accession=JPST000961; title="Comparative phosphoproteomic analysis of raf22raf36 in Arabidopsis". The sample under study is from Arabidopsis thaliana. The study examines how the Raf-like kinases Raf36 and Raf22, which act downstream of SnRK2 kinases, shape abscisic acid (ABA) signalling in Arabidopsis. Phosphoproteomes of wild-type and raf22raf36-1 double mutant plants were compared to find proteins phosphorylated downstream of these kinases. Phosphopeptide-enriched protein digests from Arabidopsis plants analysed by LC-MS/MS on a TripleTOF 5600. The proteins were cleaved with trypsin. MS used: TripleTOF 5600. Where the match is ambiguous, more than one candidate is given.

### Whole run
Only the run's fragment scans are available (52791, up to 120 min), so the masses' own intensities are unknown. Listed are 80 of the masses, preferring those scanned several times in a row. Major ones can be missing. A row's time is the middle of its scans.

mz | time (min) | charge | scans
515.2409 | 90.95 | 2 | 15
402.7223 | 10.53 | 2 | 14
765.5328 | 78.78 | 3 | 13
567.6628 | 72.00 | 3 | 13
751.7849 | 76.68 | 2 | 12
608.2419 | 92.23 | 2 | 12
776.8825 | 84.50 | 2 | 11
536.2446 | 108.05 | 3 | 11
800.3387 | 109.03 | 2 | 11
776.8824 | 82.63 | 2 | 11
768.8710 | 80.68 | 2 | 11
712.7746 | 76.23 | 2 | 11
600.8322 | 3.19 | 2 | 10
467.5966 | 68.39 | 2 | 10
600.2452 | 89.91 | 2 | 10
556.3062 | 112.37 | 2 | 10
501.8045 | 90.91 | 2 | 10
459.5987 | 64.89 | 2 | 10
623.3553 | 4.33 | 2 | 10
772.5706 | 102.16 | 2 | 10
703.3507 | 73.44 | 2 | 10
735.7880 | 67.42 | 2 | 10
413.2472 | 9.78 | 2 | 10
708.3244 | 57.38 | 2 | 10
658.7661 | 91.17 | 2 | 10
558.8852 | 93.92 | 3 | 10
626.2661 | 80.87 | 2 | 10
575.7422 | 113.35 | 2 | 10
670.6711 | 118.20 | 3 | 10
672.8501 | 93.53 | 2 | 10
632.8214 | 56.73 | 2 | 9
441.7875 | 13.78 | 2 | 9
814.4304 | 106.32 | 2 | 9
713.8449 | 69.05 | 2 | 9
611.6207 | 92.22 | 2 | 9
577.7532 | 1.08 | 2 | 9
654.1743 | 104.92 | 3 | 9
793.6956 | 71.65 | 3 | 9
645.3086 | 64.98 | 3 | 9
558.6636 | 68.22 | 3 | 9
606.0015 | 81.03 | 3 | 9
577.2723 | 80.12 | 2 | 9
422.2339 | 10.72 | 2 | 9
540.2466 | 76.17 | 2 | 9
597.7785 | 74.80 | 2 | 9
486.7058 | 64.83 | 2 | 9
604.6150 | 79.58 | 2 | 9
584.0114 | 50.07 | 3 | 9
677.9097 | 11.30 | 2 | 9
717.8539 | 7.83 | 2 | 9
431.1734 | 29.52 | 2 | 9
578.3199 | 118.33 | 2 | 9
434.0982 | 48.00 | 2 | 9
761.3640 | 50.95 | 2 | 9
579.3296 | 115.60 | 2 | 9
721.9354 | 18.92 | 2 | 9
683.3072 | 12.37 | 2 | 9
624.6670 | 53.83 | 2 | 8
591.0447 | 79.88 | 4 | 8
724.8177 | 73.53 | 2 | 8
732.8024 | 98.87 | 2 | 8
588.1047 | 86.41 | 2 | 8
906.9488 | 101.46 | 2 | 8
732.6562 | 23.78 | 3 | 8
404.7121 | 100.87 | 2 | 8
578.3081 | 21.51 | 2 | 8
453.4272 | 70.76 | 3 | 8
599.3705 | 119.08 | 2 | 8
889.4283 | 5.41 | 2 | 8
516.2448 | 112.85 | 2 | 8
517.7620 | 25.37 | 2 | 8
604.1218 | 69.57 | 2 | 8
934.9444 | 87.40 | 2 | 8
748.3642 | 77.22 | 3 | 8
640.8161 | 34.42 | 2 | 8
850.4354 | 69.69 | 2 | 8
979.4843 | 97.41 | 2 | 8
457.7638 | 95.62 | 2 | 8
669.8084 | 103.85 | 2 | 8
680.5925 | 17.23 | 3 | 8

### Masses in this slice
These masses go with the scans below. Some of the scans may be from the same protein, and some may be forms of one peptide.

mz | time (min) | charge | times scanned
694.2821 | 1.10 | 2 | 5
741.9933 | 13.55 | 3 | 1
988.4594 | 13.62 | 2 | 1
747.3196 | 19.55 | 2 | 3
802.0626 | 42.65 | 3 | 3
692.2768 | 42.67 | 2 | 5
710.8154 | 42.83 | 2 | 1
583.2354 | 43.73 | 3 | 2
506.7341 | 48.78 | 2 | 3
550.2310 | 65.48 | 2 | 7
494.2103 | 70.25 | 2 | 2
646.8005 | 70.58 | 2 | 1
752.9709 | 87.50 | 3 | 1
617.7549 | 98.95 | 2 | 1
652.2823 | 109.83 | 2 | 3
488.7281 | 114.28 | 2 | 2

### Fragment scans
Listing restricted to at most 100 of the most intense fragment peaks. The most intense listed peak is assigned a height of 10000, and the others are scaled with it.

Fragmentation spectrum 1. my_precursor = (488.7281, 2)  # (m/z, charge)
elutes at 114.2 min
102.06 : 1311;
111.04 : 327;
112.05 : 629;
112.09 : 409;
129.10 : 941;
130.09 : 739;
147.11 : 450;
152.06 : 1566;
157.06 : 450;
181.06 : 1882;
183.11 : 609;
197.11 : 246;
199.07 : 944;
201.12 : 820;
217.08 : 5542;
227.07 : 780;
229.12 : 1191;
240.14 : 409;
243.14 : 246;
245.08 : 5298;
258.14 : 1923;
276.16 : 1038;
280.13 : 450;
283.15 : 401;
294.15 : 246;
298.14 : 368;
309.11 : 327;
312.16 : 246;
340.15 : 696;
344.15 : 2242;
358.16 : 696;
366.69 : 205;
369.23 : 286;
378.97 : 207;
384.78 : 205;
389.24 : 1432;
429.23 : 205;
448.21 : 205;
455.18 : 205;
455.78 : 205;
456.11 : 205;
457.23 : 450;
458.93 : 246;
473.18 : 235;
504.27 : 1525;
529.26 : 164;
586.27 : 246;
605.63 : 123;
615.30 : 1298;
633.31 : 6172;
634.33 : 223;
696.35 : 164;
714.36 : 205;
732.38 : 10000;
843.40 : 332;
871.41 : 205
Call: DEVEDLEK
Conf.: almost certain
Interpreted peaks: 732.38 = y6, 633.31 = y5, 217.08 = a2, 245.08 = b2, 344.15 = b3, 258.14 = y2-H2O, 504.27 = y4, 389.24 = y3, 102.06 = E immonium, 615.30 = y5-H2O, 229.12 = EV internal, 276.16 = y2, 129.10 = y1-H2O, 201.12 = EV-CO internal, 227.07 = b2-H2O, 130.09 = y1-NH3, 340.15 = EVE-H2O internal, 358.16 = EVE internal, 147.11 = y1, 457.23 = VEDL internal, 843.40 = y7-H2O, 366.69 = y6²⁺, 455.18 = b4-H2O, 714.36 = y6-H2O

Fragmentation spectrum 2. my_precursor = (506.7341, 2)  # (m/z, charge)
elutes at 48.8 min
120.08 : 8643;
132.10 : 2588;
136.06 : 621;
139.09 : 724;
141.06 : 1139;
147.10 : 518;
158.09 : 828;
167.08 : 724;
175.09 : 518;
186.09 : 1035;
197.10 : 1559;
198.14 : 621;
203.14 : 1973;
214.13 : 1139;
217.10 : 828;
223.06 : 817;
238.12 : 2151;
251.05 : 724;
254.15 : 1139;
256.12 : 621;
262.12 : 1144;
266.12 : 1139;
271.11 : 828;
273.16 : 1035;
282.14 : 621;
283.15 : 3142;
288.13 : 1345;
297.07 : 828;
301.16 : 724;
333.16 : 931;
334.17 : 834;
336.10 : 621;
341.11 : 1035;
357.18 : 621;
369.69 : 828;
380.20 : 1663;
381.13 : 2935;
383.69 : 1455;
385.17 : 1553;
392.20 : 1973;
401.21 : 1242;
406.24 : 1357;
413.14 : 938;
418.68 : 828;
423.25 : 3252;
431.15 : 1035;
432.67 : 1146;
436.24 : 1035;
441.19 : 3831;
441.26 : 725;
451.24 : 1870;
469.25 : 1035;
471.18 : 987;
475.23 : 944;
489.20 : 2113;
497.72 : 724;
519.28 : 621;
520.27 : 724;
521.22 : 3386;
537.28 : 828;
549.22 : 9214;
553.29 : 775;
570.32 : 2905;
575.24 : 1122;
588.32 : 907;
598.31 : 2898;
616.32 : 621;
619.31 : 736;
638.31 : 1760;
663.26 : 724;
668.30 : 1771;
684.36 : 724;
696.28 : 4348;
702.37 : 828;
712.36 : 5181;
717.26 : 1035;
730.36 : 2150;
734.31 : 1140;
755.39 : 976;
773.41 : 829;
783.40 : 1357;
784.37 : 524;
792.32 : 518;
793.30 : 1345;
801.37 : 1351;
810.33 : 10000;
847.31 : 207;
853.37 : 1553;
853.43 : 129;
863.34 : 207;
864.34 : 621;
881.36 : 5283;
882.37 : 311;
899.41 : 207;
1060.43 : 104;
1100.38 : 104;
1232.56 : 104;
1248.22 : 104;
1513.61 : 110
Call: GRS(+79.97)PAFNAL
Conf.: almost certain
Interpreted peaks: 810.33 = b7, 549.22 = b5, 120.08 = F immonium, 881.36 = b8, 712.36 = b7-H3PO4, 696.28 = b6, 441.19 = b8²⁺, 283.15 = b3-H3PO4, 381.13 = b3, 598.31 = b6-H3PO4, 132.10 = y1, 203.14 = y2, 392.20 = b8-H3PO4²⁺, 451.24 = b5-H3PO4, 380.20 = b4-H3PO4, 853.37 = a8, 783.40 = b8-H3PO4, 793.30 = b7-NH3, 432.67 = b8-NH3²⁺, 262.12 = FN internal, 214.13 = b2, 333.16 = AFN internal, 497.72 = prec-H2O²⁺, 864.34 = b8-NH3, 792.32 = b7-H2O, 863.34 = b8-H2O

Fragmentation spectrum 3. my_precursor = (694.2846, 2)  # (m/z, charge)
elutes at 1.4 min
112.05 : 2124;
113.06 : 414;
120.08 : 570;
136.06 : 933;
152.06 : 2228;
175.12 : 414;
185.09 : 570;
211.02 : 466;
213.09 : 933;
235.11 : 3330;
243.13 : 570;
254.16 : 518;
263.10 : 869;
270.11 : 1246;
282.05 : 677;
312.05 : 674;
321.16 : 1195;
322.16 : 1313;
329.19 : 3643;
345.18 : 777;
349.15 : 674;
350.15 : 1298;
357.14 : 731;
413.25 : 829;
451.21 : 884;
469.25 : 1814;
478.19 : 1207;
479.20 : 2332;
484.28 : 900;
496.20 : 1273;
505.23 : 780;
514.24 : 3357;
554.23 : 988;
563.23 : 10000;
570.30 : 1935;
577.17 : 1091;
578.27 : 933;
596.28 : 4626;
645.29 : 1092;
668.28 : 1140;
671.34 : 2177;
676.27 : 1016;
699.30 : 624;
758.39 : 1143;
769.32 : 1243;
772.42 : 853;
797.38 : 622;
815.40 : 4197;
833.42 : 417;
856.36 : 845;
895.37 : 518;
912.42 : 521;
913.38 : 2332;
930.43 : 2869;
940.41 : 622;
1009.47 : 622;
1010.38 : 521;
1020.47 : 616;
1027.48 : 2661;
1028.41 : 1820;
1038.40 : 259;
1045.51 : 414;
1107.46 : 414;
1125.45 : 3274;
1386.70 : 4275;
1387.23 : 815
Call: DFPDGSTTAS(+79.97)PGR
Conf.: highly likely
Interpreted peaks: 563.23 = y11²⁺, 815.40 = y9-H3PO4, 329.19 = y3, 514.24 = y11-H3PO4²⁺, 235.11 = a2, 1125.45 = y11, 930.43 = y10-H3PO4, 1027.48 = y11-H3PO4, 913.38 = y9, 671.34 = y7-H3PO4, 570.30 = y6-H3PO4, 1028.41 = y10, 469.25 = y5-H3PO4, 270.11 = PDG internal, 769.32 = y7, 758.39 = y8-H3PO4, 668.28 = y6, 645.29 = prec-H3PO4²⁺, 554.23 = y11-H2O²⁺, 213.09 = PD internal, 263.10 = b2, 856.36 = y8, 357.14 = PDGS internal, 120.08 = F immonium, 1010.38 = y10-H2O, 895.37 = y9-H2O, 175.12 = y1, 1107.46 = y11-H2O

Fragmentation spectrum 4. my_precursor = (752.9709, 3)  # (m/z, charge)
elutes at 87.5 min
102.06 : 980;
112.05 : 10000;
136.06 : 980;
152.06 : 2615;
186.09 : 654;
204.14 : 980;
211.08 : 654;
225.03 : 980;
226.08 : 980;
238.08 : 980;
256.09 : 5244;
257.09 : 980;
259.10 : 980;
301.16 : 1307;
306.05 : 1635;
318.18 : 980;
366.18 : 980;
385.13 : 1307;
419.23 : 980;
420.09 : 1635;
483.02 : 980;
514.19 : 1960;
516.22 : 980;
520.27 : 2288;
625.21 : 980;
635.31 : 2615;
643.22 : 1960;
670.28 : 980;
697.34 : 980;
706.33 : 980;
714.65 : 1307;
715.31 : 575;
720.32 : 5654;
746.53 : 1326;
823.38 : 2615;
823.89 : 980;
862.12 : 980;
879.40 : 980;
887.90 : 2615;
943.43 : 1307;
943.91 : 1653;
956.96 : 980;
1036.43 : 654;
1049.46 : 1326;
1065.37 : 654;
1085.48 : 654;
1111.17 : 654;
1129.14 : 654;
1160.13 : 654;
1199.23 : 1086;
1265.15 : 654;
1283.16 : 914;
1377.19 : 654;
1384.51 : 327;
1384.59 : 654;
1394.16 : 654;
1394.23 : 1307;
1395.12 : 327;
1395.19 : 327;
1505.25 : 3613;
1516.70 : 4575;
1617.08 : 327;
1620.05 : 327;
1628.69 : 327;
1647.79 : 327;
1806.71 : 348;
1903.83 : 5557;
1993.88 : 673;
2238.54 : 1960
Call: S(+79.97)GEEEEPRDVNDNADTTNGK
Conf.: almost certain
Interpreted peaks: 720.32 = prec-H3PO4³⁺, 1903.83 = y17, 256.09 = b3-H3PO4, 1516.70 = y14, 635.31 = y6, 823.38 = y15²⁺, 887.90 = y16²⁺, 520.27 = y5, 643.22 = b6-H3PO4, 943.91 = y17-NH3²⁺, 1049.46 = y10, 385.13 = b4-H3PO4, 943.43 = y17-H2O²⁺, 204.14 = y2, 318.18 = y3, 419.23 = y4, 516.22 = y10-H2O²⁺, 670.28 = b12-H3PO4²⁺, 706.33 = y7, 879.40 = y16-NH3²⁺, 1036.43 = y19-H2O²⁺, 1628.69 = y15-NH3

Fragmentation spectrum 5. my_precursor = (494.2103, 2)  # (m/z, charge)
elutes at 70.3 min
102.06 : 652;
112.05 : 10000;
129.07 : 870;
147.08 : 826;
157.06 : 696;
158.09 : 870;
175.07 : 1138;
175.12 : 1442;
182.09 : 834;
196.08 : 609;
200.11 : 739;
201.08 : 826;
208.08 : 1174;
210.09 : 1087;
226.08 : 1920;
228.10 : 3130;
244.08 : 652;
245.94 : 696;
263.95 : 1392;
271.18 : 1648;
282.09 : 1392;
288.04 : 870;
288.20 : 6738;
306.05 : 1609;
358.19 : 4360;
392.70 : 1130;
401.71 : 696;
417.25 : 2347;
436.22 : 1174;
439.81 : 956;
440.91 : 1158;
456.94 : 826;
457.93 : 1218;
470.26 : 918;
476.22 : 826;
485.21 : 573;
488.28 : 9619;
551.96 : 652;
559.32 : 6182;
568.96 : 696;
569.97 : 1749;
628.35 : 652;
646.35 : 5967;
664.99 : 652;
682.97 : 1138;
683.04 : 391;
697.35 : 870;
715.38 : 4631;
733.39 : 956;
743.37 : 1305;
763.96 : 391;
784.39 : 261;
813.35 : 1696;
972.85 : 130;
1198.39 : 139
Call: SSS(+79.97)SAAEIR
Conf.: highly likely
Next best: SSSS(+79.97)AAEIR - less likely
Interpreted peaks (top candidate): 488.28 = y4, 288.20 = y2, 559.32 = y5, 646.35 = y6, 715.38 = y7-H3PO4, 358.19 = y7-H3PO4²⁺, 417.25 = y3, 813.35 = y7, 271.18 = y2-NH3, 175.12 = y1, 175.07 = b2, 158.09 = y1-NH3, 147.08 = a2, 157.06 = b2-H2O, 401.71 = y8-H3PO4²⁺, 628.35 = y6-H2O, 485.21 = prec-H2O²⁺

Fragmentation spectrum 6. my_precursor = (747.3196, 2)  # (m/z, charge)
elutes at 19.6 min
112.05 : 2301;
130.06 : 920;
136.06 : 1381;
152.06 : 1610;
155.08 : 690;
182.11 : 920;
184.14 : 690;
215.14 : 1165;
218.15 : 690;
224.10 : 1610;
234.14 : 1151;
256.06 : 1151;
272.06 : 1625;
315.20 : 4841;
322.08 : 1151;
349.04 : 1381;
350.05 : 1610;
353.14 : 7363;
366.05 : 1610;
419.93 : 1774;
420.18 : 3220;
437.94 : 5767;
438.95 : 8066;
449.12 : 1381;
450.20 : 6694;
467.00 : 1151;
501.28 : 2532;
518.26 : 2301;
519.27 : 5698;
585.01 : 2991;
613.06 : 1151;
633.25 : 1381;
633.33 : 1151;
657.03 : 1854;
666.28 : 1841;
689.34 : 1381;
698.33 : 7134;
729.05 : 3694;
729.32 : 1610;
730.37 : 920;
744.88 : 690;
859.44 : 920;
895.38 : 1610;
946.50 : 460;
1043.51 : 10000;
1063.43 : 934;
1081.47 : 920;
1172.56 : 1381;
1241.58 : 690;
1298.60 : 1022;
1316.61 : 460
Call: PGS(+79.97)EPSETQWPAK
Conf.: almost certain
Interpreted peaks: 1043.51 = y9, 353.14 = b4-H3PO4, 698.33 = prec-H3PO4²⁺, 450.20 = b5-H3PO4, 315.20 = y3, 501.28 = y4, 666.28 = b7-H3PO4, 224.10 = b3-H3PO4, 729.32 = PSETQW internal, 895.38 = b9-H3PO4, 1172.56 = y10, 322.08 = b3, 1298.60 = y12-H3PO4, 859.44 = y7, 1081.47 = b10-H3PO4, 155.08 = b2, 218.15 = y2, 1241.58 = y11-H3PO4

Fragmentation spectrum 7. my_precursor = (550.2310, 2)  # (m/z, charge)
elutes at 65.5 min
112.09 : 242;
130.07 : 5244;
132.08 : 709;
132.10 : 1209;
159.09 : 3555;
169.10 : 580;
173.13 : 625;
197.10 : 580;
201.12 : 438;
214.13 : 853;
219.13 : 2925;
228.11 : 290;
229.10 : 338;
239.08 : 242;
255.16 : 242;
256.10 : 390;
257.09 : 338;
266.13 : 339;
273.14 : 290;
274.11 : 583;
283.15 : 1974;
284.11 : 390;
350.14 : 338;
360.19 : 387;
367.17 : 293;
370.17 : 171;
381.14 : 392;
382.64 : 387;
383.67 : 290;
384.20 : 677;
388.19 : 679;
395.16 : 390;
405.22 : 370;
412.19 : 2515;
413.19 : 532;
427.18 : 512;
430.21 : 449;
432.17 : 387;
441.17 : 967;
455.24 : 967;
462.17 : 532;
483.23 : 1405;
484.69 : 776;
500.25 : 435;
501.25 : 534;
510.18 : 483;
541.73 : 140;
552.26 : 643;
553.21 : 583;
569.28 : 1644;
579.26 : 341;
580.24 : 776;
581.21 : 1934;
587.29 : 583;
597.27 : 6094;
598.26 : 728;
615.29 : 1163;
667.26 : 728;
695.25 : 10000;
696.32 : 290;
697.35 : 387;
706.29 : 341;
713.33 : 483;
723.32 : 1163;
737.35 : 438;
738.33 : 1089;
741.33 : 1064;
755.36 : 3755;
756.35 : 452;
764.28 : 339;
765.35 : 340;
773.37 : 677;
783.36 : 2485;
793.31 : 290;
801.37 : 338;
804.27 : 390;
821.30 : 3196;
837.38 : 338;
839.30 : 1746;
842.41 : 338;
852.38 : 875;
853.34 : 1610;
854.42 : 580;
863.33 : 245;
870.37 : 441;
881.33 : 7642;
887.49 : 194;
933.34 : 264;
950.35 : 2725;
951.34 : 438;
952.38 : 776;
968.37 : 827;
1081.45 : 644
Call: RGS(+79.97)EANWSL
Conf.: almost certain
Interpreted peaks: 695.25 = b6, 881.33 = b7, 597.27 = b6-H3PO4, 159.09 = W immonium, 219.13 = y2, 950.35 = b8-H2O, 412.19 = b4-H3PO4, 783.36 = b7-H3PO4, 283.15 = b3-H3PO4, 581.21 = b5, 853.34 = a7, 483.23 = b5-H3PO4, 132.10 = y1, 441.17 = b7²⁺, 214.13 = b2, 968.37 = b8, 484.69 = b8²⁺, 667.26 = a6, 553.21 = a5, 197.10 = b2-NH3, 501.25 = prec-H3PO4²⁺, 510.18 = b4, 870.37 = b8-H3PO4, 201.12 = y2-H2O, 951.34 = b8-NH3, 381.14 = b3, 432.17 = b7-H2O²⁺, 405.22 = y3, 863.33 = b7-H2O, 112.09 = R-NH3 immonium, 541.73 = prec-NH3²⁺

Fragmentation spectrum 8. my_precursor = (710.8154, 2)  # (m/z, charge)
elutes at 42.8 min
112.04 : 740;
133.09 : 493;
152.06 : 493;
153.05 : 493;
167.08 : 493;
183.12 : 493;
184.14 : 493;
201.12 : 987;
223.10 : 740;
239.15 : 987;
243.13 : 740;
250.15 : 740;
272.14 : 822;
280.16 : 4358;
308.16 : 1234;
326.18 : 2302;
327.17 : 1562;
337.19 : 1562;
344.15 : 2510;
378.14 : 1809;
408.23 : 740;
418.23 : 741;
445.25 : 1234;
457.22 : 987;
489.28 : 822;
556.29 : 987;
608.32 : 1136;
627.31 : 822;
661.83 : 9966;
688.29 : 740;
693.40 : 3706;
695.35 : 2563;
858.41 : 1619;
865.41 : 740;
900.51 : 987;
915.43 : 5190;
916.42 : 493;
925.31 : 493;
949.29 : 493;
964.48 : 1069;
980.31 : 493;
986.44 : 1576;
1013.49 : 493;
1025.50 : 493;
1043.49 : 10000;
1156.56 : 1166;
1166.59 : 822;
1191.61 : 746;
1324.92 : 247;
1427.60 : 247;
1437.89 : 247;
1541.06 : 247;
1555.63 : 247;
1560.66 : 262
Call: S(+79.97)PLGAGYSYGVNR
Conf.: almost certain
Interpreted peaks: 1043.49 = y10, 661.83 = prec-H3PO4²⁺, 915.43 = y8, 280.16 = b3-H3PO4, 695.35 = y6, 378.14 = b3, 858.41 = y7, 337.19 = b4-H3PO4, 445.25 = y4, 1156.56 = y11, 608.32 = y5, 627.31 = y12²⁺, 167.08 = b2-H3PO4, 1025.50 = y10-H2O

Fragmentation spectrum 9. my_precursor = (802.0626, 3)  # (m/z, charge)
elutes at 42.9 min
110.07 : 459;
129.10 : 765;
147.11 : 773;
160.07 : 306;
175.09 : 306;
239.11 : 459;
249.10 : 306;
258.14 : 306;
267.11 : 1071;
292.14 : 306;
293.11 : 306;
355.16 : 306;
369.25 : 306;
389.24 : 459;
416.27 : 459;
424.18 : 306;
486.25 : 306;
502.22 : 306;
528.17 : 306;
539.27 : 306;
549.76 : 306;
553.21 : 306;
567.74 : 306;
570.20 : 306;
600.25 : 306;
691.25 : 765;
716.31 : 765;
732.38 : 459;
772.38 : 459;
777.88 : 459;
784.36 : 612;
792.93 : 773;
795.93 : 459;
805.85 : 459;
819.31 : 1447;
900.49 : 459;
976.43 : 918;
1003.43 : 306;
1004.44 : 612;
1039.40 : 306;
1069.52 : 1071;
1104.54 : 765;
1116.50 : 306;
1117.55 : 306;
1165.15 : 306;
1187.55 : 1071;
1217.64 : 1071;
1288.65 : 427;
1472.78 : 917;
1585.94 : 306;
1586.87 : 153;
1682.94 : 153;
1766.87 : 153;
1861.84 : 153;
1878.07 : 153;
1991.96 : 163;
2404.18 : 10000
Against scan 1, the neutral mass is about 1427.72 Da heavier. Shared peaks include that scan's y1, y3 and y6.
Call: HETC(+57.02)YQIALAIKDEVEDLEK
Conf.: almost certain
Interpreted peaks: 819.31 = b6, 267.11 = b2, 1069.52 = y18²⁺, 1187.55 = b10, 1217.64 = y10, 976.43 = y8, 1472.78 = y13, 147.11 = y1, 129.10 = y1-H2O, 691.25 = b5, 1104.54 = y9, 110.07 = H immonium, 389.24 = y3, 732.38 = y6, 772.38 = b13²⁺, 1288.65 = y11, 249.10 = b2-H2O, 369.25 = IALA internal, 486.25 = y4-H2O, 502.22 = b8²⁺, 549.76 = b9-H2O²⁺, 1003.43 = b8, 1116.50 = b9

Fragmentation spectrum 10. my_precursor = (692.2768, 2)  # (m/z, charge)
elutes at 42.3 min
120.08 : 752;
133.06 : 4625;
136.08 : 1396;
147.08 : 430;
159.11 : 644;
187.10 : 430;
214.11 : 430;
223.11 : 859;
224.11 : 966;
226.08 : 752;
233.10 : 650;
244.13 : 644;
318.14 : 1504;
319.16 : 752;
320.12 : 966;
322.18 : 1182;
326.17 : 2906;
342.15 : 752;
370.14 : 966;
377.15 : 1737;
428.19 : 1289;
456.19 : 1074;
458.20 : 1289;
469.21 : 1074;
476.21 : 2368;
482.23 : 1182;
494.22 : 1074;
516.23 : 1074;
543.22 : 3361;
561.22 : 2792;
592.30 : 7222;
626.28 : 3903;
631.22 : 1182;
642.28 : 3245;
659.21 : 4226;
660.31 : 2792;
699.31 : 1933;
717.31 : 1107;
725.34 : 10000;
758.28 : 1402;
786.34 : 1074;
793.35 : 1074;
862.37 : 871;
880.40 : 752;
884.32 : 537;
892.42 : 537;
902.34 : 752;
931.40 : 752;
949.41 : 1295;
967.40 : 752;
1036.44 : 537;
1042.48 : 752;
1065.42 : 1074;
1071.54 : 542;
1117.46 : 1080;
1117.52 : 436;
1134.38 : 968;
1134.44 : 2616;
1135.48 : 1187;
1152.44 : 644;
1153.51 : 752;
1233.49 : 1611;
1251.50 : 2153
Call: SSS(+79.97)PGYVGSYSVN
Conf.: about even
Next best: S(+79.97)SSPGYVGSYSVN - less likely; SS(+79.97)SPGYVGSYSVN - less likely
Interpreted peaks (top candidate): 725.34 = y7, 133.06 = y1, 659.21 = b6, 626.28 = y6, 561.22 = b6-H3PO4, 660.31 = b7-H3PO4, 1251.50 = b12, 1233.49 = b12-H2O, 758.28 = b7, 136.08 = Y immonium, 631.22 = a6, 482.23 = y4, 717.31 = b8-H3PO4, 319.16 = y3, 902.34 = b9, 967.40 = b10-H3PO4, 1042.48 = y10, 1153.51 = b12-H3PO4, 244.13 = VGS internal, 1152.44 = b11, 884.32 = b9-H2O, 147.08 = a2

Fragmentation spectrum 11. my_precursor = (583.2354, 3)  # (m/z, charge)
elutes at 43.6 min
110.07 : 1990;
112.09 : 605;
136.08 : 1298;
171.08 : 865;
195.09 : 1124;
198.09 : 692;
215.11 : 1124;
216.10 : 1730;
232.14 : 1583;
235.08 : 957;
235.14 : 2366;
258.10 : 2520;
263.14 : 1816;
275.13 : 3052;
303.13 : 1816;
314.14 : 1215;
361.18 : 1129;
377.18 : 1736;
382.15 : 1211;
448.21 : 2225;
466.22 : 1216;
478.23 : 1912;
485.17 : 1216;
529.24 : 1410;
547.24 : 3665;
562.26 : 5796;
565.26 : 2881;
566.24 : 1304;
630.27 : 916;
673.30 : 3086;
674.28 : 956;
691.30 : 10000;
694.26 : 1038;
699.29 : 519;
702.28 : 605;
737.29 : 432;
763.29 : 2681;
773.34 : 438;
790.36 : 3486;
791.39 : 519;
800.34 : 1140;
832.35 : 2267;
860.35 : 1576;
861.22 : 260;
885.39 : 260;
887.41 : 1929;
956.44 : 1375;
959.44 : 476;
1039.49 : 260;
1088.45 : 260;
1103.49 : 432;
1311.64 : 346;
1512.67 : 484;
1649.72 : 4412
Call: HHGSQM(+15.99)S(+79.97)PVENSEGR
Conf.: almost certain
Interpreted peaks: 691.30 = y6, 562.26 = y5, 547.24 = b5, 790.36 = y7, 673.30 = y6-H2O, 275.13 = b2, 763.29 = b7-H3PO4, 448.21 = y4, 110.07 = H immonium, 887.41 = y8, 216.10 = y4-NH3²⁺, 232.14 = y2, 860.35 = b8-H3PO4, 956.44 = y9-H3PO4, 314.14 = b3-H2O, 382.15 = b7-H3PO4²⁺, 361.18 = y3, 195.09 = HG internal, 694.26 = b6, 674.28 = y6-NH3, 630.27 = b6-CH4SO, 112.09 = R-NH3 immonium, 1512.67 = y14-H3PO4, 773.34 = y7-NH3, 737.29 = y13²⁺, 1103.49 = y10-H3PO4, 1088.45 = b10-H3PO4

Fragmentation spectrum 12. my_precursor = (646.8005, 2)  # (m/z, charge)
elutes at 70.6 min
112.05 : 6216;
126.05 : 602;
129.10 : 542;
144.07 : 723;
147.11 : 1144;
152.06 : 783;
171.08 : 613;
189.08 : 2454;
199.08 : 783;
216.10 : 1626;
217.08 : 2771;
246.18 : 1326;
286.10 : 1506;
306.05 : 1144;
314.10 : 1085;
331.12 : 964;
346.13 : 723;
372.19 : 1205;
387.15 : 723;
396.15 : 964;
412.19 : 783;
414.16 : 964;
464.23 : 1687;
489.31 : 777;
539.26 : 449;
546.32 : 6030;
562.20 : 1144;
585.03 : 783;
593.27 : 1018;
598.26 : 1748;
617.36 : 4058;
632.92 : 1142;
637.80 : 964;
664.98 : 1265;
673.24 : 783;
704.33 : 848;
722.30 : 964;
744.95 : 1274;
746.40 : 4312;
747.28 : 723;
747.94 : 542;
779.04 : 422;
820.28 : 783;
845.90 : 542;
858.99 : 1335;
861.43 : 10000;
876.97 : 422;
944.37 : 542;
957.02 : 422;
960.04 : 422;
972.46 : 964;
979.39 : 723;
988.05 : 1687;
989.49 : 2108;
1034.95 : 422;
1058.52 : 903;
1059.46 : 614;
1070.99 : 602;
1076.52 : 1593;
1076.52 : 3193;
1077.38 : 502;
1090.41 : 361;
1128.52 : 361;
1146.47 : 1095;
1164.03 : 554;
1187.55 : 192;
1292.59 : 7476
Call: DTSQDEAGTAAVK
Conf.: almost certain
Interpreted peaks: 861.43 = y9, 1292.59 = prec, 546.32 = y6, 746.40 = y8, 617.36 = y7, 1076.52 = y11, 217.08 = b2, 189.08 = a2, 989.49 = y10, 286.10 = b3-H2O, 246.18 = y2, 147.11 = y1, 1146.47 = b12, 414.16 = b4-H2O, 637.80 = prec-H2O²⁺, 972.46 = y10-NH3, 1058.52 = y11-H2O, 489.31 = y5, 747.28 = b7, 129.10 = y1-H2O

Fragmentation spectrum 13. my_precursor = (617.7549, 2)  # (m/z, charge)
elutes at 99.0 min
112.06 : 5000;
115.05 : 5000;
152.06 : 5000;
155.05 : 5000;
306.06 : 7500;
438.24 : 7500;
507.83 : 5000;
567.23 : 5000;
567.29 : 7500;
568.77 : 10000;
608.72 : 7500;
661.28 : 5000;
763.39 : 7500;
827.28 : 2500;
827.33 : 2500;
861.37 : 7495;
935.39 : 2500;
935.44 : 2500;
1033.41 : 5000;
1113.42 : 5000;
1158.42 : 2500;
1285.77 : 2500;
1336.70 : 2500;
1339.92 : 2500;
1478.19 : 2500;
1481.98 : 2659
Call: SNGDT(+79.97)LEYQK
Conf.: highly likely
Interpreted peaks: 568.77 = prec-H3PO4²⁺, 438.24 = y3, 567.29 = y4, 763.39 = y6-H3PO4, 861.37 = y6, 1033.41 = y8, 935.44 = y8-H3PO4

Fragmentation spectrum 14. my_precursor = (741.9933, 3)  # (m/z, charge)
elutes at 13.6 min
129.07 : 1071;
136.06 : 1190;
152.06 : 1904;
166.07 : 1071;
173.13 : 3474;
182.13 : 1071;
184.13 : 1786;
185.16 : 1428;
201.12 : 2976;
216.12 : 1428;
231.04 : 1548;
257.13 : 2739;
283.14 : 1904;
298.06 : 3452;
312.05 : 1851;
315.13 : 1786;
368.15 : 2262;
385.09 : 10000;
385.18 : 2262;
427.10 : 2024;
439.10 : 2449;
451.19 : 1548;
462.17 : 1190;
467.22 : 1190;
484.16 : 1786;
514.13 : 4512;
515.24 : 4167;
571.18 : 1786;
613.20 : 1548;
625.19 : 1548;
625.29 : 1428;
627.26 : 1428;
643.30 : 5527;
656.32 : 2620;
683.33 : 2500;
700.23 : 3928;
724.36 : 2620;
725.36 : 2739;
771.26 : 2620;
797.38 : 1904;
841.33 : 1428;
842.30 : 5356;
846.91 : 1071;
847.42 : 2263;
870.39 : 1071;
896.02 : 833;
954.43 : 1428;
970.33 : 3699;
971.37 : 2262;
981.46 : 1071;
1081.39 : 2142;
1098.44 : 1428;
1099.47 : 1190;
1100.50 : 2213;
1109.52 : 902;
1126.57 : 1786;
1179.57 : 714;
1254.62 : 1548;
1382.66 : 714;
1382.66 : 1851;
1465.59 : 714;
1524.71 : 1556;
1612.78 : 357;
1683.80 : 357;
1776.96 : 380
Call: SLEANQVQQQQGAAASVSC(+305.07)
Conf.: highly likely
Interpreted peaks: 643.30 = b6, 842.30 = y6, 514.13 = y2, 515.24 = b5, 700.23 = y4, 173.13 = a2, 201.12 = b2, 257.13 = QQ internal, 725.36 = b7-NH3, 724.36 = b7-H2O, 771.26 = y5, 1081.39 = y9-NH3, 427.10 = y1, 1382.66 = b13, 315.13 = EAN internal, 1126.57 = b10, 1524.71 = b15, 613.20 = y3, 1254.62 = b11, 625.29 = b6-H2O, 1098.44 = y9, 129.07 = GA internal, 981.46 = b9-NH3, 1109.52 = b10-NH3, 1465.59 = y12-NH3

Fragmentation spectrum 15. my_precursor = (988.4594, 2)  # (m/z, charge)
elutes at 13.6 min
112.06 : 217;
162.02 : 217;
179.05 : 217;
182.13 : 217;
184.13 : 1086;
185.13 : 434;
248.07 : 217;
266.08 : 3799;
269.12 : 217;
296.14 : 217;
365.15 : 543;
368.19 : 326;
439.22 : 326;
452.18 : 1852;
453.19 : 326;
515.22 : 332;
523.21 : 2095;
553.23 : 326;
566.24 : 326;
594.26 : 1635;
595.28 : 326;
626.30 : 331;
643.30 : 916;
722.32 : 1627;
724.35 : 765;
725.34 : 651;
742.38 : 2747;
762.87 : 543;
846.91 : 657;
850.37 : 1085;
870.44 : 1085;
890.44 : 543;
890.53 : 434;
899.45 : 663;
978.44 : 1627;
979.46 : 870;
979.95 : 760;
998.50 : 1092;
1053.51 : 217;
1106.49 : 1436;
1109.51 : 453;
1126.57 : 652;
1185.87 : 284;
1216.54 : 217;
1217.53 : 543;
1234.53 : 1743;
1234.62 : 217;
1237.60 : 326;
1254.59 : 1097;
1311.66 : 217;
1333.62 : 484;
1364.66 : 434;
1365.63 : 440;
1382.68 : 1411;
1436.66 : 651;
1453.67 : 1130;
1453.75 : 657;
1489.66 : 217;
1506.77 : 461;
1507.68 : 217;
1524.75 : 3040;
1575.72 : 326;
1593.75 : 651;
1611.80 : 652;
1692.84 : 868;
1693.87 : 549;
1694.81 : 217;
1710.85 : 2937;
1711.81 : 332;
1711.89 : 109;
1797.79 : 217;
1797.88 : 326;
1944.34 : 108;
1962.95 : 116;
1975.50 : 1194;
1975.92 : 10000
Compared with scan 14, this peptide measures about 248.05 Da lighter. Shared peaks include scan 14's b6, b11 and b13. Shifted by that mass: that scan's y2 to 266.08, y4 to 452.18, y5 to 523.21, y9 to 850.37.
Call: SLEANQVQQQQGAAASVSC(+57.02)
Conf.: almost certain
Interpreted peaks: 1975.92 = prec, 266.08 = y2, 1524.75 = b15, 1710.85 = b17, 742.38 = b7, 523.21 = y5, 452.18 = y4, 1234.53 = y12, 594.26 = y6, 722.32 = y8, 978.44 = y10, 1106.49 = y11, 1382.68 = b13, 1453.67 = b14, 1254.59 = b11, 998.50 = b9, 850.37 = y9, 870.44 = b8, 643.30 = b6, 979.46 = prec-H2O²⁺, 1692.84 = b17-H2O, 724.35 = b7-H2O, 979.95 = prec-NH3²⁺, 1611.80 = b16, 725.34 = b7-NH3, 1436.66 = b14-NH3, 1593.75 = b16-H2O, 365.15 = y3, 1217.53 = y12-NH3, 1333.62 = y13, 1109.51 = b10-NH3, 1365.63 = b13-NH3, 1364.66 = b13-H2O, 1237.60 = b11-NH3, 1575.72 = y15, 1797.88 = b18, 179.05 = y1, 248.07 = y2-H2O, 1216.54 = y12-H2O

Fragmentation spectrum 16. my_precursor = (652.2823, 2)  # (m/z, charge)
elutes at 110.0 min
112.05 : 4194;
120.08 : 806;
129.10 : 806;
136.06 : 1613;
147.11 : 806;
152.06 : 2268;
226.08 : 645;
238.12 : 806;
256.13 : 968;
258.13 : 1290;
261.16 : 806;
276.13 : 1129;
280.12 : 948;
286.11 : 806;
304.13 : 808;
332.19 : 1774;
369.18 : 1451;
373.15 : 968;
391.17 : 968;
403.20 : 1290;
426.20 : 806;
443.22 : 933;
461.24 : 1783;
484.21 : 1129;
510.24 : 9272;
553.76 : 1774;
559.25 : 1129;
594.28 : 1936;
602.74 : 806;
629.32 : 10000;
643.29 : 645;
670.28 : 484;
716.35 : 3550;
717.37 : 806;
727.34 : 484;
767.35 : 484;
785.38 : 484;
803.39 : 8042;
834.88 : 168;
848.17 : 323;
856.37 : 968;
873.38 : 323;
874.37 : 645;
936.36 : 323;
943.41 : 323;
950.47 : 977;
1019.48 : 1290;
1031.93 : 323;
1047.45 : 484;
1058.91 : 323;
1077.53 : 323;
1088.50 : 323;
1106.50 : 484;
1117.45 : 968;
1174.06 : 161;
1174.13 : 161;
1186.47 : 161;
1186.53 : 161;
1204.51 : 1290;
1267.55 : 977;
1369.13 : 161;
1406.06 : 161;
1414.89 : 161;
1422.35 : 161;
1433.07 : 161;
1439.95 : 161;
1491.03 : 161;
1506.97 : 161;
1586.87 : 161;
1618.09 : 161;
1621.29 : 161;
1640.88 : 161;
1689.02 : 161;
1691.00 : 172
Call: VSS(+79.97)FSSPAEANK
Conf.: almost certain
Interpreted peaks: 629.32 = y6, 510.24 = y10-H3PO4²⁺, 803.39 = y8, 716.35 = y7, 461.24 = y4, 332.19 = y3, 553.76 = y11-H3PO4²⁺, 403.20 = b4-H3PO4, 1019.48 = y10-H3PO4, 950.47 = y9, 256.13 = b3-H3PO4, 1117.45 = y10, 443.22 = y4-H2O, 120.08 = F immonium, 147.11 = y1, 261.16 = y2, 602.74 = y11²⁺, 785.38 = y8-H2O, 1106.50 = y11-H3PO4, 1186.47 = y11-H2O

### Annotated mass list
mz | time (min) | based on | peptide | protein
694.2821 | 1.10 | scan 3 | DFPDGSTTAS(+79.97)PGR | Translation initiation factor eIF2B subunit delta (A0A654G655)
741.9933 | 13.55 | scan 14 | SLEANQVQQQQGAAASVSC(+305.07) | MBD10
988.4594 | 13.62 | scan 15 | SLEANQVQQQQGAAASVSC(+57.02) | MBD10
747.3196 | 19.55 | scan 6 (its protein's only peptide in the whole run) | PGS(+79.97)EPSETQWPAK | ALATS (rests on one peptide)
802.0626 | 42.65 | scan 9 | HETC(+57.02)YQIALAIKDEVEDLEK | MS1 (or a close relative)
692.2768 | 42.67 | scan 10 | SSS(+79.97)PGYVGSYSVN (site uncertain) | RRM domain-containing protein (A0A5S9XA36)
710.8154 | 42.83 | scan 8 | S(+79.97)PLGAGYSYGVNR | RRM domain-containing protein (A0A5S9XA36)
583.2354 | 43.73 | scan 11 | HHGSQM(+15.99)S(+79.97)PVENSEGR | srm102
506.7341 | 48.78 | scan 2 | GRS(+79.97)PAFNAL | VLN4 (or a close relative)
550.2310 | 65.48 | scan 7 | RGS(+79.97)EANWSL | F27G19.50
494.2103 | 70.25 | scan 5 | SSS(+79.97)SAAEIR (site uncertain) | CML27
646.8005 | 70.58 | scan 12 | DTSQDEAGTAAVK | VLN4 (or a close relative)
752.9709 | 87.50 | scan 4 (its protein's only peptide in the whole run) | S(+79.97)GEEEEPRDVNDNADTTNGK | DDR4 (rests on one peptide)
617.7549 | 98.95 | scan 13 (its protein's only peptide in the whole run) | SNGDT(+79.97)LEYQK | CIPK10 (rests on one peptide)
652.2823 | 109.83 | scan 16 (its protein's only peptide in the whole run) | VSS(+79.97)FSSPAEANK | PUB13 (rests on one peptide)
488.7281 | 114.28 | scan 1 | DEVEDLEK | MS1 (or a close relative)

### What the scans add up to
- Scans 1 and 9: 2 peptides of 5-methyltetrahydropteroyltriglutamate--homocysteine methyltransferase 1 (MS1, O50008). These scans cover residues 577-596 of its 765 residues. Each could also come from a close relative.
- Scans 2 and 12: 2 peptides of Villin-4 (VLN4, O65570). These scans cover residues 72-84 and 785-793 of its 974 residues. Each could also come from a close relative.
- Scans 8 and 10: 2 peptides of RRM domain-containing protein (C24_LOCUS11950, A0A5S9XA36). These scans cover residues 195-207 and 472-484 of its 521 residues.